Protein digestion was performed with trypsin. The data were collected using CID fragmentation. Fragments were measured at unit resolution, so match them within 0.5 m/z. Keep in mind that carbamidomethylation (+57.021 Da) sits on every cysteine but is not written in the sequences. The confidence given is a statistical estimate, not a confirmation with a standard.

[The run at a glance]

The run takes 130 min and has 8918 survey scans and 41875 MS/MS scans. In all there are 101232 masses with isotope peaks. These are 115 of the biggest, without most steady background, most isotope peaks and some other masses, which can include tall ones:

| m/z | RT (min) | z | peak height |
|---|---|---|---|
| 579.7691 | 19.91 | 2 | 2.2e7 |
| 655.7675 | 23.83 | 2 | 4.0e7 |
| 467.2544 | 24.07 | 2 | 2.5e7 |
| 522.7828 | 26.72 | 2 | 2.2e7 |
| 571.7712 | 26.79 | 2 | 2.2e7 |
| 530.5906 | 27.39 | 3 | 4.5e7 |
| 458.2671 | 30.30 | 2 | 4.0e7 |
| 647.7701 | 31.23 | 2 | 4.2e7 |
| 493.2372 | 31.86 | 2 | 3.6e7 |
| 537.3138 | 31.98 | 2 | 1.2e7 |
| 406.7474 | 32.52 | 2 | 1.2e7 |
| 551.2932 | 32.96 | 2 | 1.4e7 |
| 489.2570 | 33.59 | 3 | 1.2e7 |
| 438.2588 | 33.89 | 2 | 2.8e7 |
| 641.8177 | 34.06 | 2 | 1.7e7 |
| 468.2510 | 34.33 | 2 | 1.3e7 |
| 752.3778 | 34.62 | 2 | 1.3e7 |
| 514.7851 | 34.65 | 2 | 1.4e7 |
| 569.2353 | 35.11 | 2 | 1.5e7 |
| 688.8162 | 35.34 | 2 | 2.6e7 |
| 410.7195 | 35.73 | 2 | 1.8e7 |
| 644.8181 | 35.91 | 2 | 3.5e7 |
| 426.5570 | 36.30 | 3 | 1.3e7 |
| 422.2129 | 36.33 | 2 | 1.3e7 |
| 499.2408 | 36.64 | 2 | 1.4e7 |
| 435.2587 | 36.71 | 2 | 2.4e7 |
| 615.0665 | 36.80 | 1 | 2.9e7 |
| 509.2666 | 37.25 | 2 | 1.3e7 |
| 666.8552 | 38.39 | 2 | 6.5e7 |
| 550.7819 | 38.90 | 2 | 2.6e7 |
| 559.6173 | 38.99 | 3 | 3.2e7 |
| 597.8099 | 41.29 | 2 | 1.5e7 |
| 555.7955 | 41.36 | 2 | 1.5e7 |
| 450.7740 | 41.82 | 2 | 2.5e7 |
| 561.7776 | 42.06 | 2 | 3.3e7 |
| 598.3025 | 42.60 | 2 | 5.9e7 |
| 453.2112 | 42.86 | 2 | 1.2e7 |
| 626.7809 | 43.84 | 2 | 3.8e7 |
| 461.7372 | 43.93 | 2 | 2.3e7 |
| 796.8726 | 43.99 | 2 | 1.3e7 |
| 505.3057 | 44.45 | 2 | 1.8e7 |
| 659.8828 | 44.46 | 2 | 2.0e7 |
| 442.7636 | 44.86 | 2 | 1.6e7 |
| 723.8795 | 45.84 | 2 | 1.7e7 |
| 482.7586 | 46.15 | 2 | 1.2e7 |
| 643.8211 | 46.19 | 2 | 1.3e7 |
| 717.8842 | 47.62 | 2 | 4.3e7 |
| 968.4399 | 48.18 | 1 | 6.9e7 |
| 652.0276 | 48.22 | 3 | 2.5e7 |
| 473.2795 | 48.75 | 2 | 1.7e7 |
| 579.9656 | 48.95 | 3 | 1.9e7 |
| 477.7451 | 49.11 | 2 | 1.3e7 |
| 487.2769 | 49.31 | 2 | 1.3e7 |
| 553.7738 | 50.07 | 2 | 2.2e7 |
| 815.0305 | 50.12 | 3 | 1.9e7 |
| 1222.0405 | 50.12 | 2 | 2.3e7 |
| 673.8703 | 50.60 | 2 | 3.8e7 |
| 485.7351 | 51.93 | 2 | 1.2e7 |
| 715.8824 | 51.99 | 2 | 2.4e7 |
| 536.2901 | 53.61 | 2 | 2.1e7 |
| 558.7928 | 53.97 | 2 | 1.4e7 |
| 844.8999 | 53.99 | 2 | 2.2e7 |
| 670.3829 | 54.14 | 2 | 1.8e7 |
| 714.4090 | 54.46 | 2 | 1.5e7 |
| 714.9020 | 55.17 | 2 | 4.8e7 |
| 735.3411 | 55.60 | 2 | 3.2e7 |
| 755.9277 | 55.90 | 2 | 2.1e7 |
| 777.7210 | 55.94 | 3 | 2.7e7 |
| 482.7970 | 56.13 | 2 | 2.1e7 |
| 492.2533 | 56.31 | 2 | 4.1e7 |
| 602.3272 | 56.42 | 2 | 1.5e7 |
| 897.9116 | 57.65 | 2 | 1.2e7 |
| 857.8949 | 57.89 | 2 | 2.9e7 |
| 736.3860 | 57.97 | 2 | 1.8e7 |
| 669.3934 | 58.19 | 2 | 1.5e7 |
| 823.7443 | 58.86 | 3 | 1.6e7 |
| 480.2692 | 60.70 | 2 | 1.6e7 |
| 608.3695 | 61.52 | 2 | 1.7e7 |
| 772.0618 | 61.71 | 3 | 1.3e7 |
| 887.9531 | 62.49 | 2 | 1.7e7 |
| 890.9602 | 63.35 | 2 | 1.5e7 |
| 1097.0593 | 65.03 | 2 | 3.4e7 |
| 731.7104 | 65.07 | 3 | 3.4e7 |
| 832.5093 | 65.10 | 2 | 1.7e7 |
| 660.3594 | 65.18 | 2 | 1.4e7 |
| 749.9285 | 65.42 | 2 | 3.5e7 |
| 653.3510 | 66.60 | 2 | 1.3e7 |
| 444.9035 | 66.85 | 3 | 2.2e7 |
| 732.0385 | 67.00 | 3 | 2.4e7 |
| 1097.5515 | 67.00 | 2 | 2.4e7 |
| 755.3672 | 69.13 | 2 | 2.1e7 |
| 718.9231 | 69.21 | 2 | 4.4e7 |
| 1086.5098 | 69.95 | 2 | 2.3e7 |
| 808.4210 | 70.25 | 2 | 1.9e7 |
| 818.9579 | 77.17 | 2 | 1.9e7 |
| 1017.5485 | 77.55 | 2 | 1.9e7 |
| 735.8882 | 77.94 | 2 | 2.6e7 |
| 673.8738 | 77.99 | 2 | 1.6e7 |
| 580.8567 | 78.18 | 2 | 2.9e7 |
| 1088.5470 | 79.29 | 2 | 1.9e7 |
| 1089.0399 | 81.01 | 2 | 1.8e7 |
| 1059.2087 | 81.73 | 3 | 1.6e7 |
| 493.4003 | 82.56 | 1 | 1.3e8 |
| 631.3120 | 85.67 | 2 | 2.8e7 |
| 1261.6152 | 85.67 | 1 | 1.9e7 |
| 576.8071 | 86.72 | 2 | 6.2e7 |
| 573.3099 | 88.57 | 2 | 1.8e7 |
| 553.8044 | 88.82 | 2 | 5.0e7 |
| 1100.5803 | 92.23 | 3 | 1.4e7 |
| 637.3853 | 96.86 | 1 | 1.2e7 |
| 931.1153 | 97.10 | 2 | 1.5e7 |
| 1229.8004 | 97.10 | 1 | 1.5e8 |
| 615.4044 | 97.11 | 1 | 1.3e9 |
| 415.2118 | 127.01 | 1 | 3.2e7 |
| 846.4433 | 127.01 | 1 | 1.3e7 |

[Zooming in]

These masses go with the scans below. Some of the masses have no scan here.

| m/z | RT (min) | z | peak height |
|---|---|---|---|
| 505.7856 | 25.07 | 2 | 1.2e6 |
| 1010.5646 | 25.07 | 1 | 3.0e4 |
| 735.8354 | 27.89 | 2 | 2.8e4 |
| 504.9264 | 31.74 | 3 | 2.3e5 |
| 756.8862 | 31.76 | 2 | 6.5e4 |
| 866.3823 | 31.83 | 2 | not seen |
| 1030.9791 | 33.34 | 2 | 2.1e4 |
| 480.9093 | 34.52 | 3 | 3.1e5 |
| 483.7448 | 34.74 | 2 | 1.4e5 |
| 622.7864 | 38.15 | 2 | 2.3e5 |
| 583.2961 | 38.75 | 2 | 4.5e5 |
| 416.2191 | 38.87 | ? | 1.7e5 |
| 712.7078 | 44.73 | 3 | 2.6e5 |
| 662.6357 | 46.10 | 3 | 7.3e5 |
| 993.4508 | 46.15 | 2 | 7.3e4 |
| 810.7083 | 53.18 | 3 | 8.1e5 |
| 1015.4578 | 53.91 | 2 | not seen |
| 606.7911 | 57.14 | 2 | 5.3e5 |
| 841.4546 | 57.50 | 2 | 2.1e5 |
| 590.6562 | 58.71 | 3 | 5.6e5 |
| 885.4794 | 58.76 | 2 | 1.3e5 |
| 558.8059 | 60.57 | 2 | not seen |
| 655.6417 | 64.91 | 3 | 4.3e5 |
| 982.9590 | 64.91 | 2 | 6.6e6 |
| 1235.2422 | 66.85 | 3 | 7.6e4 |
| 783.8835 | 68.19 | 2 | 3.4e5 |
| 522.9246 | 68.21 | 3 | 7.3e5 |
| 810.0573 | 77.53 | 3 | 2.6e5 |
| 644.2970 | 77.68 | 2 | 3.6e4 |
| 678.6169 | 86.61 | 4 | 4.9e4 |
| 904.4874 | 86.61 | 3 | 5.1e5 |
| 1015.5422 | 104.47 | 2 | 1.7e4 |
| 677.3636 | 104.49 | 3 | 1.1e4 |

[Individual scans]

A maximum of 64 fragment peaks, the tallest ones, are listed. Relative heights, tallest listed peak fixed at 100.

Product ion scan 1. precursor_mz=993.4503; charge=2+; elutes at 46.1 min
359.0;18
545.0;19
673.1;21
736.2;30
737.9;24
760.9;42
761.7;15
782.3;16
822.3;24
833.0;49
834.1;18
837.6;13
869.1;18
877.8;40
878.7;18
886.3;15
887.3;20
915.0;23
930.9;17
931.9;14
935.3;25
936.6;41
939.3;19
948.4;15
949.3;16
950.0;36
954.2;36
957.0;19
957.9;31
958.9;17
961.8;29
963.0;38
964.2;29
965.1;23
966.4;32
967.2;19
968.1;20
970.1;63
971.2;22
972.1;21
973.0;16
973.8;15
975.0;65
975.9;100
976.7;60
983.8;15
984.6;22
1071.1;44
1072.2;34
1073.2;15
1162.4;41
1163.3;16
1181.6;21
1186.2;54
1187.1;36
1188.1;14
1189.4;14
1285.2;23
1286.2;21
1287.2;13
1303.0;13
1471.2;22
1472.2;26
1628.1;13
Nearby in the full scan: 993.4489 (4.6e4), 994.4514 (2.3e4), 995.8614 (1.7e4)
Suggested sequence: ITQGDWVDTHCQWSPR (firm)
Fragment annotation:
ion	m/z
y3	359.0
y4	545.0
y5	673.1
y6	833.0
y7	970.1
y8	1071.1
y9	1186.2
y10	1285.2
y11	1471.2
y11++	736.2
y13++	822.3
y14++	886.3
y15++	936.6
b8	915.0
b7-H2O	782.3
y6 M+1	834.1
y7 M+1	971.2
y8 M+1	1072.2
y9 M+1	1187.1
y10 M+1	1286.2

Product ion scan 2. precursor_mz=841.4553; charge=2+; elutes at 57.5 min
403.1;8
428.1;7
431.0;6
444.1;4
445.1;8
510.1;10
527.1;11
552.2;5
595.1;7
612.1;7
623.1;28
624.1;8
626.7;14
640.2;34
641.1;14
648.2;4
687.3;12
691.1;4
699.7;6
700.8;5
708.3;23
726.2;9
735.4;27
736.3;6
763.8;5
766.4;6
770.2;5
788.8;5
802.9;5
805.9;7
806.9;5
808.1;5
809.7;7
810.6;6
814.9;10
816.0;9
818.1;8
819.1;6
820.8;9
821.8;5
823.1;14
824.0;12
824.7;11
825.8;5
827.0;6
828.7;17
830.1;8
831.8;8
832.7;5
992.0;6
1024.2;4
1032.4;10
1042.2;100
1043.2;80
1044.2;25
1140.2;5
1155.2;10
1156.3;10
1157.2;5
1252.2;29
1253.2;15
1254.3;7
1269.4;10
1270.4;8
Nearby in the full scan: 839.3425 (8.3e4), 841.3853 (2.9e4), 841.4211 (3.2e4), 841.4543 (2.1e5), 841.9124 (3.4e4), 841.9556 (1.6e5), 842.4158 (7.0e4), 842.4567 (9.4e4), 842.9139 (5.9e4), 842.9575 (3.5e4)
Suggested sequence: VIAENLPEEEIQGLK (firm)
Fragment annotation:
ion	m/z
y4	445.1
y6	687.3
y9	1042.2
y10	1155.2
y11	1269.4
y12++	699.7
y13++	735.4
b5	527.1
b6	640.2
y4-NH3	428.1
y9-H2O	1024.2
b5-NH3	510.1
b6-NH3	623.1
a6	612.1
b6-NH3 M+1	624.1
b6 M+1	641.1
y9 M+1	1043.2
y11 M+1	1270.4

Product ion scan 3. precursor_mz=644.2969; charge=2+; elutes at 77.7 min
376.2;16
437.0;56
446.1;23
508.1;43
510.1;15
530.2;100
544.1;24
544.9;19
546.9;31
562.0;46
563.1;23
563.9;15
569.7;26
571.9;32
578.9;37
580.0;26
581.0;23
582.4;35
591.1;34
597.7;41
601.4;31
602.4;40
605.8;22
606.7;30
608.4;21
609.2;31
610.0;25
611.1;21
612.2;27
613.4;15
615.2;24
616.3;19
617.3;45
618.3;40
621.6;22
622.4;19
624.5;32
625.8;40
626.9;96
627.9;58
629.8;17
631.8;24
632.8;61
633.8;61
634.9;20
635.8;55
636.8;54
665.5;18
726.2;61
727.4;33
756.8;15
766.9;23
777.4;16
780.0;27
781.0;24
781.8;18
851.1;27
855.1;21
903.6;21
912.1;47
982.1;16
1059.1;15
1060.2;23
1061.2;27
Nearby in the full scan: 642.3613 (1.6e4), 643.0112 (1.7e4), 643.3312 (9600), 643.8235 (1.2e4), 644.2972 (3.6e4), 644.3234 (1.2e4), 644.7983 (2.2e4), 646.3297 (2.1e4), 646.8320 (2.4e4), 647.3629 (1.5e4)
Suggested sequence: IDFGEFAAMMR (firm)
Fragment annotation:
ion	m/z
y3	437.0
y4	508.1
y5	578.9
y6	726.2
y7	855.1
y8	912.1
y9	1059.1
y9++	530.2
b5	562.0
b7	780.0
b8	851.1
b9	982.1
b5-H2O	544.1
b5 M+1	563.1

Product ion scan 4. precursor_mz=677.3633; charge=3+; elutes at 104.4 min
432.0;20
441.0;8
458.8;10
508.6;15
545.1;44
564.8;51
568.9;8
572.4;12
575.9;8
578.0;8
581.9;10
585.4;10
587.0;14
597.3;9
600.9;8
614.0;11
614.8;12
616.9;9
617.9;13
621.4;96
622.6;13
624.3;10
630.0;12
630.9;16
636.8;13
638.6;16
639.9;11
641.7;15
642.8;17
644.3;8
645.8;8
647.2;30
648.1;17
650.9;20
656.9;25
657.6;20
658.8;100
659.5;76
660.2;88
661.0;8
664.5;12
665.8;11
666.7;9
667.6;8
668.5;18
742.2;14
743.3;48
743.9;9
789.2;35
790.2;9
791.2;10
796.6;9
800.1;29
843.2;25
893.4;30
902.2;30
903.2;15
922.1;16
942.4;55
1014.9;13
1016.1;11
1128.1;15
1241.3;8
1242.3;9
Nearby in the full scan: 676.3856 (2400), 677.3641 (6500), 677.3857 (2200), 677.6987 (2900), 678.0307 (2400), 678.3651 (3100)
Suggested sequence: TSGVSDPEELLLIMIDAVK (firm)
Fragment annotation:
ion	m/z
y5	545.1
y7	789.2
y13++	742.2
y15++	843.2
b7	644.3
b9	902.2
b12++	621.4
b14++	743.3
b18++	942.4
y4 or b5	432.0
y9++ or b10++	508.6
y10++ or b11++	564.8
y14++ or b15++	800.1
y7 M+1	790.2
b9 M+1	903.2

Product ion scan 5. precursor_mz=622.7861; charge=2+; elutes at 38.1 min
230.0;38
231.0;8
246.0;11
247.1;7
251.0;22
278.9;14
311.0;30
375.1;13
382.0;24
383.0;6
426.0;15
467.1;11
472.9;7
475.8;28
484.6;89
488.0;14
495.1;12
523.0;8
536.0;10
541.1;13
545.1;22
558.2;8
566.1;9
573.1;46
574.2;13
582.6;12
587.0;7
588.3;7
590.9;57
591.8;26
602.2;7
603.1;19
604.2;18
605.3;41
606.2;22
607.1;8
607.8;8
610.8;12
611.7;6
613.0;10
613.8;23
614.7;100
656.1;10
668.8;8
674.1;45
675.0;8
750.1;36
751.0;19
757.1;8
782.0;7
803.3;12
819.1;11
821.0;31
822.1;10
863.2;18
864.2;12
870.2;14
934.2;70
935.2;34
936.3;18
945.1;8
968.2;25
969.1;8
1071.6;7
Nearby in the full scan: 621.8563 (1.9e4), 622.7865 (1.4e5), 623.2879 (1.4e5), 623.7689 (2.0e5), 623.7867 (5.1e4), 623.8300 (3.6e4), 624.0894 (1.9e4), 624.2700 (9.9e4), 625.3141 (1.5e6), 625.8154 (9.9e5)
Suggested sequence: YM(+15.99)AIM(+15.99)DLEAR (firm)
Fragment annotation:
ion	m/z
y2	246.0
y3	375.1
y4	488.0
y5	603.1
y6	750.1
y7	863.2
y8	934.2
y9++	541.1
b2	311.0
b3	382.0
b4	495.1
b6	757.1
b7	870.2
a4	467.1
parent-H2O++	613.8
parent-NH3++	614.7
b3 M+1	383.0
y6 M+1	751.0
y7 M+1	864.2
y8 M+1	935.2

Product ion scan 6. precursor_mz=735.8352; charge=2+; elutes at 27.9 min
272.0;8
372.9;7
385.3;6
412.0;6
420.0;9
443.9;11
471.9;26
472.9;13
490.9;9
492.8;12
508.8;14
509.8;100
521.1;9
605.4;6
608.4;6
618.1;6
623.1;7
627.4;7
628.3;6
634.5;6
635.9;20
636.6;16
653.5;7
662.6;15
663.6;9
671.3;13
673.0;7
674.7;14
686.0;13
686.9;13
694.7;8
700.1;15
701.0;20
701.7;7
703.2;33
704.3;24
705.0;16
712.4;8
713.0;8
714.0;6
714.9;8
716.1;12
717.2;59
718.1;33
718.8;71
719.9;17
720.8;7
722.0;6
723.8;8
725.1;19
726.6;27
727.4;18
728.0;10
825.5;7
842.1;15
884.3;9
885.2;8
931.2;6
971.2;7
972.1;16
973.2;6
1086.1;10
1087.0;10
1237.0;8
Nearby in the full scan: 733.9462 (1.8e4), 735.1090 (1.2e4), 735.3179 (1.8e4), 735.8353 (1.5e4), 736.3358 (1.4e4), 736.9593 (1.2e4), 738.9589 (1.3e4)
Suggested sequence: SLAIDESSM(+15.99)TGESK (fair)
Fragment annotation:
ion	m/z
y4	420.0
y5	521.1
y9	971.2
y12++	635.9
b3	272.0
b4	385.3
y8-NH3	825.5

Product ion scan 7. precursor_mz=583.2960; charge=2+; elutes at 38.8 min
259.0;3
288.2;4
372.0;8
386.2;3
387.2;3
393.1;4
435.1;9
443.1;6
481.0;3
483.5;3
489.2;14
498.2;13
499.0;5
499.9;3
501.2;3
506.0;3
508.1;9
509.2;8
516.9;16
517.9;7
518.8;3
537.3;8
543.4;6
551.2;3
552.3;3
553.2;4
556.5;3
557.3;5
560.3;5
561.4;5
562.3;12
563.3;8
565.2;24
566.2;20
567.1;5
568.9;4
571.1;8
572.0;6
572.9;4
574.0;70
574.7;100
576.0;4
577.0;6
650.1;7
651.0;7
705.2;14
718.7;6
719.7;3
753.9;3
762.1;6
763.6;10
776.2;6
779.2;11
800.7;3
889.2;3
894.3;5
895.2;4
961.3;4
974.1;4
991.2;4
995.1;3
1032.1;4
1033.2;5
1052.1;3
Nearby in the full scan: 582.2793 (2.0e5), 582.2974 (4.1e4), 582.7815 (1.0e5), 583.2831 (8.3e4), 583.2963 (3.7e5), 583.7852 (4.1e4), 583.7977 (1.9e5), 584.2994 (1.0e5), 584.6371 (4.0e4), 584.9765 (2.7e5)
Suggested sequence: LGTDENTFIR (firm)
Fragment annotation:
ion	m/z
y2	288.2
y3	435.1
y5	650.1
y6	779.2
y7	894.3
b4	387.2
b9	991.2
y8-H2O++	489.2
y8++ or b5-H2O	498.2
parent-H2O++	574.0

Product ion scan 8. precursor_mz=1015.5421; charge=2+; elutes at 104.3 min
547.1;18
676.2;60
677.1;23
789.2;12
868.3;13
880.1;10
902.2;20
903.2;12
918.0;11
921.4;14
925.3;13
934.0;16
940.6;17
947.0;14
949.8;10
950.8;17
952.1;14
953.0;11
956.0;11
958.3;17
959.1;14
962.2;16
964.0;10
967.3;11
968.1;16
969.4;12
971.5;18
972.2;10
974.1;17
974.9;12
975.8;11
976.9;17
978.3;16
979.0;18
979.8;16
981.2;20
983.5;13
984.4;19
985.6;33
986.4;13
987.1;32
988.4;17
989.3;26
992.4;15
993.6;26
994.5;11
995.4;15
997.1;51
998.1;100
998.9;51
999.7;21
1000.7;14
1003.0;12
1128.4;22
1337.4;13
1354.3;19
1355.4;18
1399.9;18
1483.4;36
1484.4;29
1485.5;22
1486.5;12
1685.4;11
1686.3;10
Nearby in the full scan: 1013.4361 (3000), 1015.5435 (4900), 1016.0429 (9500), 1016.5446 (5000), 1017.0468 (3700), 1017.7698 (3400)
Suggested sequence: TSGVSDPEELLLIMIDAVK (good)
Fragment annotation:
ion	m/z
y6	676.2
y7	789.2
y13	1483.4
y17++	921.4
b6	547.1
b13	1354.3
b10-H2O	997.1
b9 or y8	902.2
y10 or b11	1128.4
y6 M+1	677.1
b13 M+1	1355.4
y13 M+1	1484.4

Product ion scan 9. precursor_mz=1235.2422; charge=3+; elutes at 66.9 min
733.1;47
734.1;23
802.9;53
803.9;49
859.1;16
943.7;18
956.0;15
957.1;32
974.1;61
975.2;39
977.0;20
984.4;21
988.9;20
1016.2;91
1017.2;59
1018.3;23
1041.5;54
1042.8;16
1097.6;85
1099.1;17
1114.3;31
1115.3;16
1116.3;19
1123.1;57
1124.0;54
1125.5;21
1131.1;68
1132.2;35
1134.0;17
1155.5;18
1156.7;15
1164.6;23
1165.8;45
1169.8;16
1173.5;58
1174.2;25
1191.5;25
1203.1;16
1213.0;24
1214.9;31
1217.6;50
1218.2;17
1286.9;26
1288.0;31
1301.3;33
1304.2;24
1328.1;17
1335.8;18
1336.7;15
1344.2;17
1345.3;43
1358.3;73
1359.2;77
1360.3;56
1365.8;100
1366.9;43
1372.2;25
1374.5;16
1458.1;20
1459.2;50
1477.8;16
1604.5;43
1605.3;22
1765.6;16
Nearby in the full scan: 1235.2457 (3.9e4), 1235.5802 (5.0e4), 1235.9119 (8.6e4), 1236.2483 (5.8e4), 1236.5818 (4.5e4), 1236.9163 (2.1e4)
Suggested sequence: APYQNTQGNPGESDPNNTTIFVGGLDPSVSDDQLR (good)
Fragment annotation:
ion	m/z
y6	733.1
y9	1016.2
y10	1131.1
y12	1301.3
y13	1358.3
y15	1604.5
y16++	859.1
y21++	1123.1
y26++	1365.8
b9	974.1
b14	1459.2
b18++	943.7
b22++	1173.5
b25++	1286.9
b34++	1765.6
b9-H2O	956.0
b13 or b26++	1344.2
y6 M+1	734.1
b9 M+1	975.2
y10 M+1	1132.2
y13 M+1	1359.2

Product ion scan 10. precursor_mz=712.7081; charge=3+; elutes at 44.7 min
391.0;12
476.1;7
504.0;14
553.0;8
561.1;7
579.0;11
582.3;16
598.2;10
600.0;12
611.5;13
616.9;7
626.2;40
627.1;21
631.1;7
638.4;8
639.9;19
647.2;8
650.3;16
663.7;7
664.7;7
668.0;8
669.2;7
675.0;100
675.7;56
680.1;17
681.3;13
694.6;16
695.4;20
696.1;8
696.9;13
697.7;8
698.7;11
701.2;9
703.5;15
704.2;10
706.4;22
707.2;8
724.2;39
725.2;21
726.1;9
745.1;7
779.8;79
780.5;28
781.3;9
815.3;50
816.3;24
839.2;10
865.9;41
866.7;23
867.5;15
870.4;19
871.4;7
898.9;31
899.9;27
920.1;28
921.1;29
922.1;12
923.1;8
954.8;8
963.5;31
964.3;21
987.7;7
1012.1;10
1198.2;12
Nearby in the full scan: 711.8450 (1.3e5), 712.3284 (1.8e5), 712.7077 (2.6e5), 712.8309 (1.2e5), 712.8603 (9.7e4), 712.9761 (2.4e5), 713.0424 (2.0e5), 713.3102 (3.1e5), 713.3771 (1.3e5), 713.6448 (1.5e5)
Suggested sequence: LPEGPYSAASPVKDPQNLPR (firm)
Fragment annotation:
ion	m/z
y6	724.2
y7	839.2
y10++	582.3
y11++	626.2
y13++	696.9
y16++	870.4
y17++	898.9
y18++	963.5
y19++	1012.1
y19+++	675.0
b8	815.3
b5-H2O	476.1
y6 M+1	725.2
b8 M+1	816.3

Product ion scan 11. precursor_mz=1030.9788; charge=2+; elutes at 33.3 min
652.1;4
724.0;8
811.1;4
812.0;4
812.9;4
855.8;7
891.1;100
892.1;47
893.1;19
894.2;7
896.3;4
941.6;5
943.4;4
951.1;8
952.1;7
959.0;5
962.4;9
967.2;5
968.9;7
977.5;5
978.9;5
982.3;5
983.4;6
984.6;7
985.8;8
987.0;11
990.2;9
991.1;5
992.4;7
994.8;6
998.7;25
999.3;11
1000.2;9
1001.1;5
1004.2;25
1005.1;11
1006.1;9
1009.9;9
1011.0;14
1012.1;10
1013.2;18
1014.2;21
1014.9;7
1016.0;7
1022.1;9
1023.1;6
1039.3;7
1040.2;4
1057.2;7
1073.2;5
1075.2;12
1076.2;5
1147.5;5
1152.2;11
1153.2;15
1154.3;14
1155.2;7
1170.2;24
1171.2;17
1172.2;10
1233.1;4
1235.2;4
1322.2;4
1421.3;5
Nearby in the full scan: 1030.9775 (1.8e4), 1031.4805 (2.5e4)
Suggested sequence: QIDNAQASSAALPSTNDDSR (good)
Fragment annotation:
ion	m/z
y8	891.1
y9	1004.2
y10	1075.2
b12	1170.2
b6-H2O	652.1
b7-NH3	724.0
b8-NH3	811.1
b11-H2O	1039.3
b12-H2O	1152.2
b12-NH3	1153.2
y8 M+1	892.1
y9 M+1	1005.1
y10 M+1	1076.2
b12-NH3 M+1	1154.3
b12 M+1	1171.2

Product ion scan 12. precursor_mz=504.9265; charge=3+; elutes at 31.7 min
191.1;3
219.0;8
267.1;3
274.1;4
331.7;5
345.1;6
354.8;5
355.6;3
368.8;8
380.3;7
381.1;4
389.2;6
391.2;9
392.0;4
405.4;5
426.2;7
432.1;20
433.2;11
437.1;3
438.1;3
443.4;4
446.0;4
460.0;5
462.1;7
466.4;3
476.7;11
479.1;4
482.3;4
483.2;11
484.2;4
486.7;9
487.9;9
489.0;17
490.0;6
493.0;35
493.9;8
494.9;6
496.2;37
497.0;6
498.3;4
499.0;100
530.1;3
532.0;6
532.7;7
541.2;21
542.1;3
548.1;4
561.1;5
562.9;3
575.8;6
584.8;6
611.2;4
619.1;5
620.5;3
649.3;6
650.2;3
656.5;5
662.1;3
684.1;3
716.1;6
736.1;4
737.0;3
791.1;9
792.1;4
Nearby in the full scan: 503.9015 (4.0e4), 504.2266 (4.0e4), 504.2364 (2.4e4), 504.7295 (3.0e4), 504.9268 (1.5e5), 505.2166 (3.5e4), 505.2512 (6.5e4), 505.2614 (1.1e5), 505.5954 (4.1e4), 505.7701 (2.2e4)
Suggested sequence: AEHITAIDTESAVR (firm)
Fragment annotation:
ion	m/z
y2	274.1
y3	345.1
y4	432.1
b7++	368.8
b9++	476.7
b10++	541.2
parent-H2O+++	499.0

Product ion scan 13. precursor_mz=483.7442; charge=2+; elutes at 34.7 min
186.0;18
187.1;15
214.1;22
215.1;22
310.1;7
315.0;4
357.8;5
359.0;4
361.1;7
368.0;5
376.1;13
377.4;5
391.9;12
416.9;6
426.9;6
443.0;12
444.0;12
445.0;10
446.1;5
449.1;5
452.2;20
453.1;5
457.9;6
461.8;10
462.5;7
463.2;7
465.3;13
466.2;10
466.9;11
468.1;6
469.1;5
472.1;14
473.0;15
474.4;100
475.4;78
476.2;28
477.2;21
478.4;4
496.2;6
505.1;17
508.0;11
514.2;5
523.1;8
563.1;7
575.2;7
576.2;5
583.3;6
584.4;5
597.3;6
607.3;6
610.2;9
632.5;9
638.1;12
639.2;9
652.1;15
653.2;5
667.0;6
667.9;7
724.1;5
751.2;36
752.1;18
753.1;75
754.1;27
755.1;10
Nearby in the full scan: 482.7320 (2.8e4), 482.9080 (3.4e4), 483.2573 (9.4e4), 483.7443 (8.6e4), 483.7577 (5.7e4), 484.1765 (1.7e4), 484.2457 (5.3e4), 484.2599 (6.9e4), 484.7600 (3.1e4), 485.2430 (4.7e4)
Suggested sequence: NVTFICGR (good)
Fragment annotation:
ion	m/z
y3	391.9
y4	505.1
y5	652.1
y6	753.1
b3	315.0
b5	575.2
b4-H2O	444.0
a2	186.0
b2 or y2-H2O	214.1
parent-H2O++	474.4
y5 M+1	653.2
y6 M+1	754.1

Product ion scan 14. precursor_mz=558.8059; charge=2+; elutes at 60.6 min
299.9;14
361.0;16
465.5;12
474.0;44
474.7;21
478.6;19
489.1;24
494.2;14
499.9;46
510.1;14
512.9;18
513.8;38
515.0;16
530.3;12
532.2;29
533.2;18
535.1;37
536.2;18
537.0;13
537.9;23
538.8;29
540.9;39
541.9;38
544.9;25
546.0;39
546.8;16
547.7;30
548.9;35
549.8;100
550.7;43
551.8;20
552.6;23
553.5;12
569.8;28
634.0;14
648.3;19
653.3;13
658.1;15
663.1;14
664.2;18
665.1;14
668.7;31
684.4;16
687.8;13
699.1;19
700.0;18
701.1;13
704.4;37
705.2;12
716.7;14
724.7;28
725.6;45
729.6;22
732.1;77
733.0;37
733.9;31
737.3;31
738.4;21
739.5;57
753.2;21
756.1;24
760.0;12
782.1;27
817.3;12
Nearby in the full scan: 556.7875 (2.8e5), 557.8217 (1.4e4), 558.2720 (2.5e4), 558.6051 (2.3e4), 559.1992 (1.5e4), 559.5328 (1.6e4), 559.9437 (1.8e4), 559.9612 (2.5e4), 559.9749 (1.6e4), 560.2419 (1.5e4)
Suggested sequence: unassigned

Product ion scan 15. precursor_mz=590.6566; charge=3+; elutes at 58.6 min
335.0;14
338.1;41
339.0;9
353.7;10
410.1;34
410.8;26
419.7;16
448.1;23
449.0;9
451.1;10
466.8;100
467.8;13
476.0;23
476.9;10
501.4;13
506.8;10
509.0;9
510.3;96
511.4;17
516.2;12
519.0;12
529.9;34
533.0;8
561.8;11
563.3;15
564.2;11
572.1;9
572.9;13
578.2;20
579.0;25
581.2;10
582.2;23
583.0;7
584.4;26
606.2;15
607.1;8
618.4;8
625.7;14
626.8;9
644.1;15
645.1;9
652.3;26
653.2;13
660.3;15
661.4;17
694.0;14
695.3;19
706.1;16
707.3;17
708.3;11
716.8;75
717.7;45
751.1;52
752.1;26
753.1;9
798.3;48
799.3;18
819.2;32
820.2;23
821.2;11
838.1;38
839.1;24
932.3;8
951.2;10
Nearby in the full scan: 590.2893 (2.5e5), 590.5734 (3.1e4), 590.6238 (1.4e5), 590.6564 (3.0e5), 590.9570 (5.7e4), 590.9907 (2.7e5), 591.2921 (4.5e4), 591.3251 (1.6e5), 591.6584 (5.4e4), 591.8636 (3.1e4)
Suggested sequence: HIENVLILSGDQLYR (firm)
Fragment annotation:
ion	m/z
y2	338.1
y3	451.1
y4	579.0
y5	694.0
y6	751.1
y7	838.1
y7++	419.7
y8	951.2
b6	706.1
b6++	353.7
b7	819.2
b7++	410.1
b8	932.3
b8++	466.8
b9++	510.3
b12++	660.3
b13++	716.8
b14++	798.3
y8++ or b4-H2O	476.0
y6 M+1	752.1
y7 M+1	839.1

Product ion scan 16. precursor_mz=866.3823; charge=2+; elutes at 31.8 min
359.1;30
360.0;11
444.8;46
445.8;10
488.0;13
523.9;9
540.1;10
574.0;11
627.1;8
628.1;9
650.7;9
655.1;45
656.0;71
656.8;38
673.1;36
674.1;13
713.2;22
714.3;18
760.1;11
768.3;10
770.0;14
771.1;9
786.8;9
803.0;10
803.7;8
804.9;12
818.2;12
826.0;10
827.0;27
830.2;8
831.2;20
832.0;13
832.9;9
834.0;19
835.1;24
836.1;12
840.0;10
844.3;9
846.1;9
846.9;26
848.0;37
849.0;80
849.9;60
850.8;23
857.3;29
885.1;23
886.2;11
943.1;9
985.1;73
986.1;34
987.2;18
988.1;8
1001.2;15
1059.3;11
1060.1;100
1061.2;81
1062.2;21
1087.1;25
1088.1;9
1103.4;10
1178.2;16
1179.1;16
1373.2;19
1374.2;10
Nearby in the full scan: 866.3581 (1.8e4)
Suggested sequence: AAAASSWSDN(+0.98)GGPAESPR (good)
Fragment annotation:
ion	m/z
y3	359.1
y4	488.0
y6	656.0
y7	713.2
y8	770.0
y9	885.1
y11	1087.1
b9	846.9
b15	1373.2
b7-H2O	627.1
b11-H2O	1001.2
parent-H2O++	857.3
y6 M+1	656.8
y8 M+1	771.1
y9 M+1	886.2
y11 M+1	1088.1
b15 M+1	1374.2

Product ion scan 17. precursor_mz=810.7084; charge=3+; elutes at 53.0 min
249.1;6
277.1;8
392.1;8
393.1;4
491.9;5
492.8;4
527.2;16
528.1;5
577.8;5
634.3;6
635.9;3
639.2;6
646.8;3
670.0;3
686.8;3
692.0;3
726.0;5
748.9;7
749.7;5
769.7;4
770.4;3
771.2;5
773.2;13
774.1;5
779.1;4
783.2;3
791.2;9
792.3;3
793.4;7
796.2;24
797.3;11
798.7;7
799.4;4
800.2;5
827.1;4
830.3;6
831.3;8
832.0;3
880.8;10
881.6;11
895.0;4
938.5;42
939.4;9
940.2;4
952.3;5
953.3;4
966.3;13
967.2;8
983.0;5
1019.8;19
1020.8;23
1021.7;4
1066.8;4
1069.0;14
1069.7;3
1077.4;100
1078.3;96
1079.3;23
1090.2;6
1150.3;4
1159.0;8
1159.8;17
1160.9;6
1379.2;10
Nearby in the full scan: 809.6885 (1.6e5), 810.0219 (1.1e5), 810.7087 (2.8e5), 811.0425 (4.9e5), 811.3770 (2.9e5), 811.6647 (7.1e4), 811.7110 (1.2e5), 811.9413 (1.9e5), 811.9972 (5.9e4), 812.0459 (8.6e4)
Suggested sequence: IYDYDTYNDLGDPDKDPALAR (firm)
Fragment annotation:
ion	m/z
y5	527.2
y7	770.4
y9++	491.9
y11++	577.8
y12++	634.3
y13++	692.0
y14++	748.9
y15++	830.3
y16++	880.8
y17++	938.5
y18++	1019.8
y19++	1077.4
y20++	1159.0
b2	277.1
b3	392.1
b6	771.2
b15++	895.0
b16++	952.3
a2	249.1
b13++ or y20+++	773.2
y19-NH3++ or y19-H2O++	1069.0
y5 M+1	528.1

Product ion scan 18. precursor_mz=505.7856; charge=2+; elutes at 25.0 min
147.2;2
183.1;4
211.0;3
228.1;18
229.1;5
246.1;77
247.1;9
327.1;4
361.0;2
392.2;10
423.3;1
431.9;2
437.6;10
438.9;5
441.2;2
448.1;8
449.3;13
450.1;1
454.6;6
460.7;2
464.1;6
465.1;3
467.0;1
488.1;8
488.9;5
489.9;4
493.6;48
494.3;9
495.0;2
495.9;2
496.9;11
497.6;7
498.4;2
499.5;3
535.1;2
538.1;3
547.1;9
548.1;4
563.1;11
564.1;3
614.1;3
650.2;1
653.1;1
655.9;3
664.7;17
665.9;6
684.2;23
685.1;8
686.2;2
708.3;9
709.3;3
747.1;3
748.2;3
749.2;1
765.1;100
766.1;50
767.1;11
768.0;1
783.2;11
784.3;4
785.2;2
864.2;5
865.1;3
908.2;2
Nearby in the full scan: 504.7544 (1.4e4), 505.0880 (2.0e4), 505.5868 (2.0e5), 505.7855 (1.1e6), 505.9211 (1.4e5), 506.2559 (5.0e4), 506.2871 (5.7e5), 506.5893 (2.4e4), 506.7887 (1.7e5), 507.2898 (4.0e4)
Suggested sequence: LNVHVSDVK (firm)
Fragment annotation:
ion	m/z
y2	246.1
y4	448.1
y5	547.1
y6	684.2
y7	783.2
y7++	392.2
y8++	449.3
b3	327.1
b4	464.1
b5	563.1
b6	650.2
b7	765.1
b8	864.2
b2-NH3	211.0
b7-H2O	747.1
b2 or y2-H2O	228.1
parent-H2O++	496.9
y5 M+1	548.1
b5 M+1	564.1
y6 M+1	685.1
b7 M+1	766.1
y7 M+1	784.3
b8 M+1	865.1

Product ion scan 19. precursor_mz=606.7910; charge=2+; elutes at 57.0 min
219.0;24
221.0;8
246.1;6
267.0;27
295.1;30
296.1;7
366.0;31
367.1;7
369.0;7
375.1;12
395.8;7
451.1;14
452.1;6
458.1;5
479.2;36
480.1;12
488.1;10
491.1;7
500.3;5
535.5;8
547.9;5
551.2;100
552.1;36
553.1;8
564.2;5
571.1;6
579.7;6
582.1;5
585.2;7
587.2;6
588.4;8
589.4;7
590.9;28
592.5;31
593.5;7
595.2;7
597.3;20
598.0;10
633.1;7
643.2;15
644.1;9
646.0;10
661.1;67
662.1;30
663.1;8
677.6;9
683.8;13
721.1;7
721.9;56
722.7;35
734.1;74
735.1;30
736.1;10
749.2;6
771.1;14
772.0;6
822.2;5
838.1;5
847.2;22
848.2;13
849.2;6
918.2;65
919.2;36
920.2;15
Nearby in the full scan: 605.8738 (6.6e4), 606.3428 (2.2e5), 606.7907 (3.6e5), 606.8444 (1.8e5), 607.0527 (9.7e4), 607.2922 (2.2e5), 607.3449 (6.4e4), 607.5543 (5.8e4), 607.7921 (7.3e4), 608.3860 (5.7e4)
Against scan 5, this peptide measures about 31.99 Da lighter. Recurring here: scan 5's y2, y3 and y4. Moved by the same mass: that scan's b7 to 838.1.
Suggested sequence: YMAIMDLEAR (firm)
Fragment annotation:
ion	m/z
y2	246.1
y3	375.1
y4	488.1
y6	734.1
y7	847.2
y8	918.2
b2	295.1
b3	366.0
b4	479.2
b7	838.1
y5-H2O	585.2
a2	267.0
a4	451.1
b3 M+1	367.1
b4 M+1	480.1
y6 M+1	735.1
y7 M+1	848.2
y8 M+1	919.2

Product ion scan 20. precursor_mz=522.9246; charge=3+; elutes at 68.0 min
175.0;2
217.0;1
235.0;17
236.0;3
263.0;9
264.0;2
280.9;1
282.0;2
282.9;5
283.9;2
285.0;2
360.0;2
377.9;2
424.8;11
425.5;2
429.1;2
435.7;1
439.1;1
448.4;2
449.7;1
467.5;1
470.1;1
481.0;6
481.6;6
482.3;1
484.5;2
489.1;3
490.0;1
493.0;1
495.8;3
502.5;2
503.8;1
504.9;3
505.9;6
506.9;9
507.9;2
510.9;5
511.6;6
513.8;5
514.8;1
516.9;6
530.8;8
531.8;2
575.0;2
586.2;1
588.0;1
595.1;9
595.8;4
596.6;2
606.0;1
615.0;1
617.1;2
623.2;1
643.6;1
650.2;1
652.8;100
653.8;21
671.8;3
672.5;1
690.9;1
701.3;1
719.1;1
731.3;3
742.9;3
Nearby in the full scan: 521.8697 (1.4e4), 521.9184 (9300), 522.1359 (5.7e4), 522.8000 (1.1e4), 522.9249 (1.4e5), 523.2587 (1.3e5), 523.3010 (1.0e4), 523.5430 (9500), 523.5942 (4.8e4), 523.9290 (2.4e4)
Suggested sequence: DFDEVLFQHFAAK (firm)
Fragment annotation:
ion	m/z
y9++	530.8
y10++	595.1
y11++	652.8
b2	263.0
b4	506.9
y7++ or b7-H2O++	424.8
b4 M+1	507.9

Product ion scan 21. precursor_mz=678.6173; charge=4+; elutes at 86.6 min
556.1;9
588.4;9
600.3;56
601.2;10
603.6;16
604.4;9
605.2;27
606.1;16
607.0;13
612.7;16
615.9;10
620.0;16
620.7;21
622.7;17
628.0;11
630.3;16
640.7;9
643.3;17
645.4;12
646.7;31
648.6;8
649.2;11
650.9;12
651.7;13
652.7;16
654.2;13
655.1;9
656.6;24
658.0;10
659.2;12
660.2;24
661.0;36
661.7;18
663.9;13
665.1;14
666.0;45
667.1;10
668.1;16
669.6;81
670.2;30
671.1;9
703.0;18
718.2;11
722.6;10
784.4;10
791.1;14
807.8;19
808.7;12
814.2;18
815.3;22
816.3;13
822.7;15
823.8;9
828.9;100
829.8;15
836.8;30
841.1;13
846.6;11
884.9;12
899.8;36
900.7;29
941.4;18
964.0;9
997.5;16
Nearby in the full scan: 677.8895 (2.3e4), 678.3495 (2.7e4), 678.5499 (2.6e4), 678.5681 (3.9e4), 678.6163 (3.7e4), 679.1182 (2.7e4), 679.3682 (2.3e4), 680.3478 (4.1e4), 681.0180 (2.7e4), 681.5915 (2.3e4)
Suggested sequence: NILSSVGIEPDEDRLELLLSQVSGK (good)
Fragment annotation:
ion	m/z
y16++	899.8
y16+++	600.3
y23+++	828.9
b8	784.4
b12++	628.0

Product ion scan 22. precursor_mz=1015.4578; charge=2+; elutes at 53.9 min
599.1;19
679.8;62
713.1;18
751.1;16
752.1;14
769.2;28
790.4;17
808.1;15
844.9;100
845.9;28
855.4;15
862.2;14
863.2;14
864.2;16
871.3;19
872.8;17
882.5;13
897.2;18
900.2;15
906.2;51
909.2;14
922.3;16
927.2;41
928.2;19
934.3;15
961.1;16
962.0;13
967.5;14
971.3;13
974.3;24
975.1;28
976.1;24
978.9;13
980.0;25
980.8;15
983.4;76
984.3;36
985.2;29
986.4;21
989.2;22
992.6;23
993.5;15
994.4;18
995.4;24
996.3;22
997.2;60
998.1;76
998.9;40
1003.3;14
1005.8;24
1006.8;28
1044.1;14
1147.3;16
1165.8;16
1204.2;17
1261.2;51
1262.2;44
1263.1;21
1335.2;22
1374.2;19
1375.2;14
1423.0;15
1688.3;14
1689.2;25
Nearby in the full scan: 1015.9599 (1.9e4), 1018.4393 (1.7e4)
Suggested sequence: YGSYGGALGGGYGTGLGM(+15.99)YGR (firm)
Fragment annotation:
ion	m/z
y5	599.1
y9	927.2
y11	1147.3
y12	1204.2
y13	1261.2
y9-H2O	909.2
b9-H2O	808.1
b11-H2O	922.3
b8-H2O or y7-H2O	751.1
y7 or b8	769.2
y9 M+1	928.2
y13 M+1	1262.2

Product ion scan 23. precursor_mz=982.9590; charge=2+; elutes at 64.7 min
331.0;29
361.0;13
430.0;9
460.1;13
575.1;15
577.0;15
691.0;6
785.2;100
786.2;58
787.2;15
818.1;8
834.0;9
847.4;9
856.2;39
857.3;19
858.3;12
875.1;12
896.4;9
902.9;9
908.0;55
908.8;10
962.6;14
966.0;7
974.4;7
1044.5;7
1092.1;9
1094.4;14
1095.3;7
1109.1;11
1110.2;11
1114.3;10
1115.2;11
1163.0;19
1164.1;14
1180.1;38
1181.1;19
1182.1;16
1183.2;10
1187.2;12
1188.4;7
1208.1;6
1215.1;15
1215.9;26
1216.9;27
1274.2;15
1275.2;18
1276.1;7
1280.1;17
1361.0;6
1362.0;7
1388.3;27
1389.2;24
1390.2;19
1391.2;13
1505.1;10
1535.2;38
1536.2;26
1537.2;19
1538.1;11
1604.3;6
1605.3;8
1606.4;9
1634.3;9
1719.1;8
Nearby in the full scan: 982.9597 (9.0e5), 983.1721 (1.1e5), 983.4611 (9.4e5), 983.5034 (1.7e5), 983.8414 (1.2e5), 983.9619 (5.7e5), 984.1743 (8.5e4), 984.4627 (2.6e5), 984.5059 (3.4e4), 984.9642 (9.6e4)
Suggested sequence: CGLVFNCEEAPLDVDVK (firm)
Fragment annotation:
ion	m/z
y3	361.0
y4	460.1
y5	575.1
y7	785.2
y8	856.2
y10	1114.3
y11	1274.2
y12	1388.3
y14++	818.1
y16++	902.9
b3	331.0
b4	430.0
b5	577.0
b6	691.0
b9	1109.1
b10	1180.1
b14	1604.3
b7-NH3	834.0
b9-NH3	1092.1
y7 M+1	786.2
y8 M+1	857.3
b10 M+1	1181.1
y12 M+1	1389.2

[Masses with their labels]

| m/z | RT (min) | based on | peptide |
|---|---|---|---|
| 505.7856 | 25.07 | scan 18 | LNVHVSDVK |
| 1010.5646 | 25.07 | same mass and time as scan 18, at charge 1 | LNVHVSDVK |
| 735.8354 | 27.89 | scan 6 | SLAIDESSM(+15.99)TGESK (uncertain) |
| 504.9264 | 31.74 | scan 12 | AEHITAIDTESAVR |
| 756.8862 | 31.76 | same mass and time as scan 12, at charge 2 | AEHITAIDTESAVR |
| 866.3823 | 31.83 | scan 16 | AAAASSWSDN(+0.98)GGPAESPR |
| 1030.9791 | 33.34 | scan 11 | QIDNAQASSAALPSTNDDSR |
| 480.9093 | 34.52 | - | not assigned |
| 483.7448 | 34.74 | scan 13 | NVTFICGR |
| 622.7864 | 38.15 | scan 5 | YM(+15.99)AIM(+15.99)DLEAR |
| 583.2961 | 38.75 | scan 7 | LGTDENTFIR |
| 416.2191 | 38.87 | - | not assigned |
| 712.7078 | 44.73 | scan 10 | LPEGPYSAASPVKDPQNLPR |
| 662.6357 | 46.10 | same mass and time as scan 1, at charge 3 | ITQGDWVDTHCQWSPR |
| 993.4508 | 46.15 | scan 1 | ITQGDWVDTHCQWSPR |
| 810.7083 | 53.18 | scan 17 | IYDYDTYNDLGDPDKDPALAR |
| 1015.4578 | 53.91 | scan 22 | YGSYGGALGGGYGTGLGM(+15.99)YGR |
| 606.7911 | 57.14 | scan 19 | YMAIMDLEAR |
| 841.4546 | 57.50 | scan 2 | VIAENLPEEEIQGLK |
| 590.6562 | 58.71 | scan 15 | HIENVLILSGDQLYR |
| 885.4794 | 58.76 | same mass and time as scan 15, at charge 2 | HIENVLILSGDQLYR |
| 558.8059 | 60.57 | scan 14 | not assigned |
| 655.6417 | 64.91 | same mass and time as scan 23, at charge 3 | CGLVFNCEEAPLDVDVK |
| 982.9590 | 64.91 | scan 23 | CGLVFNCEEAPLDVDVK |
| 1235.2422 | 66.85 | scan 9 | APYQNTQGNPGESDPNNTTIFVGGLDPSVSDDQLR |
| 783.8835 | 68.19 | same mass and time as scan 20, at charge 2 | DFDEVLFQHFAAK |
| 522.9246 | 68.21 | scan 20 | DFDEVLFQHFAAK |
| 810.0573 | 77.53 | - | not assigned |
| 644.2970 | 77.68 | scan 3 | IDFGEFAAMMR |
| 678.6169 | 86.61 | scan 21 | NILSSVGIEPDEDRLELLLSQVSGK |
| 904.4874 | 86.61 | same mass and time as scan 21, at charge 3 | NILSSVGIEPDEDRLELLLSQVSGK |
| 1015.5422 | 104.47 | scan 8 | TSGVSDPEELLLIMIDAVK |
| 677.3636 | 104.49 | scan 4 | TSGVSDPEELLLIMIDAVK |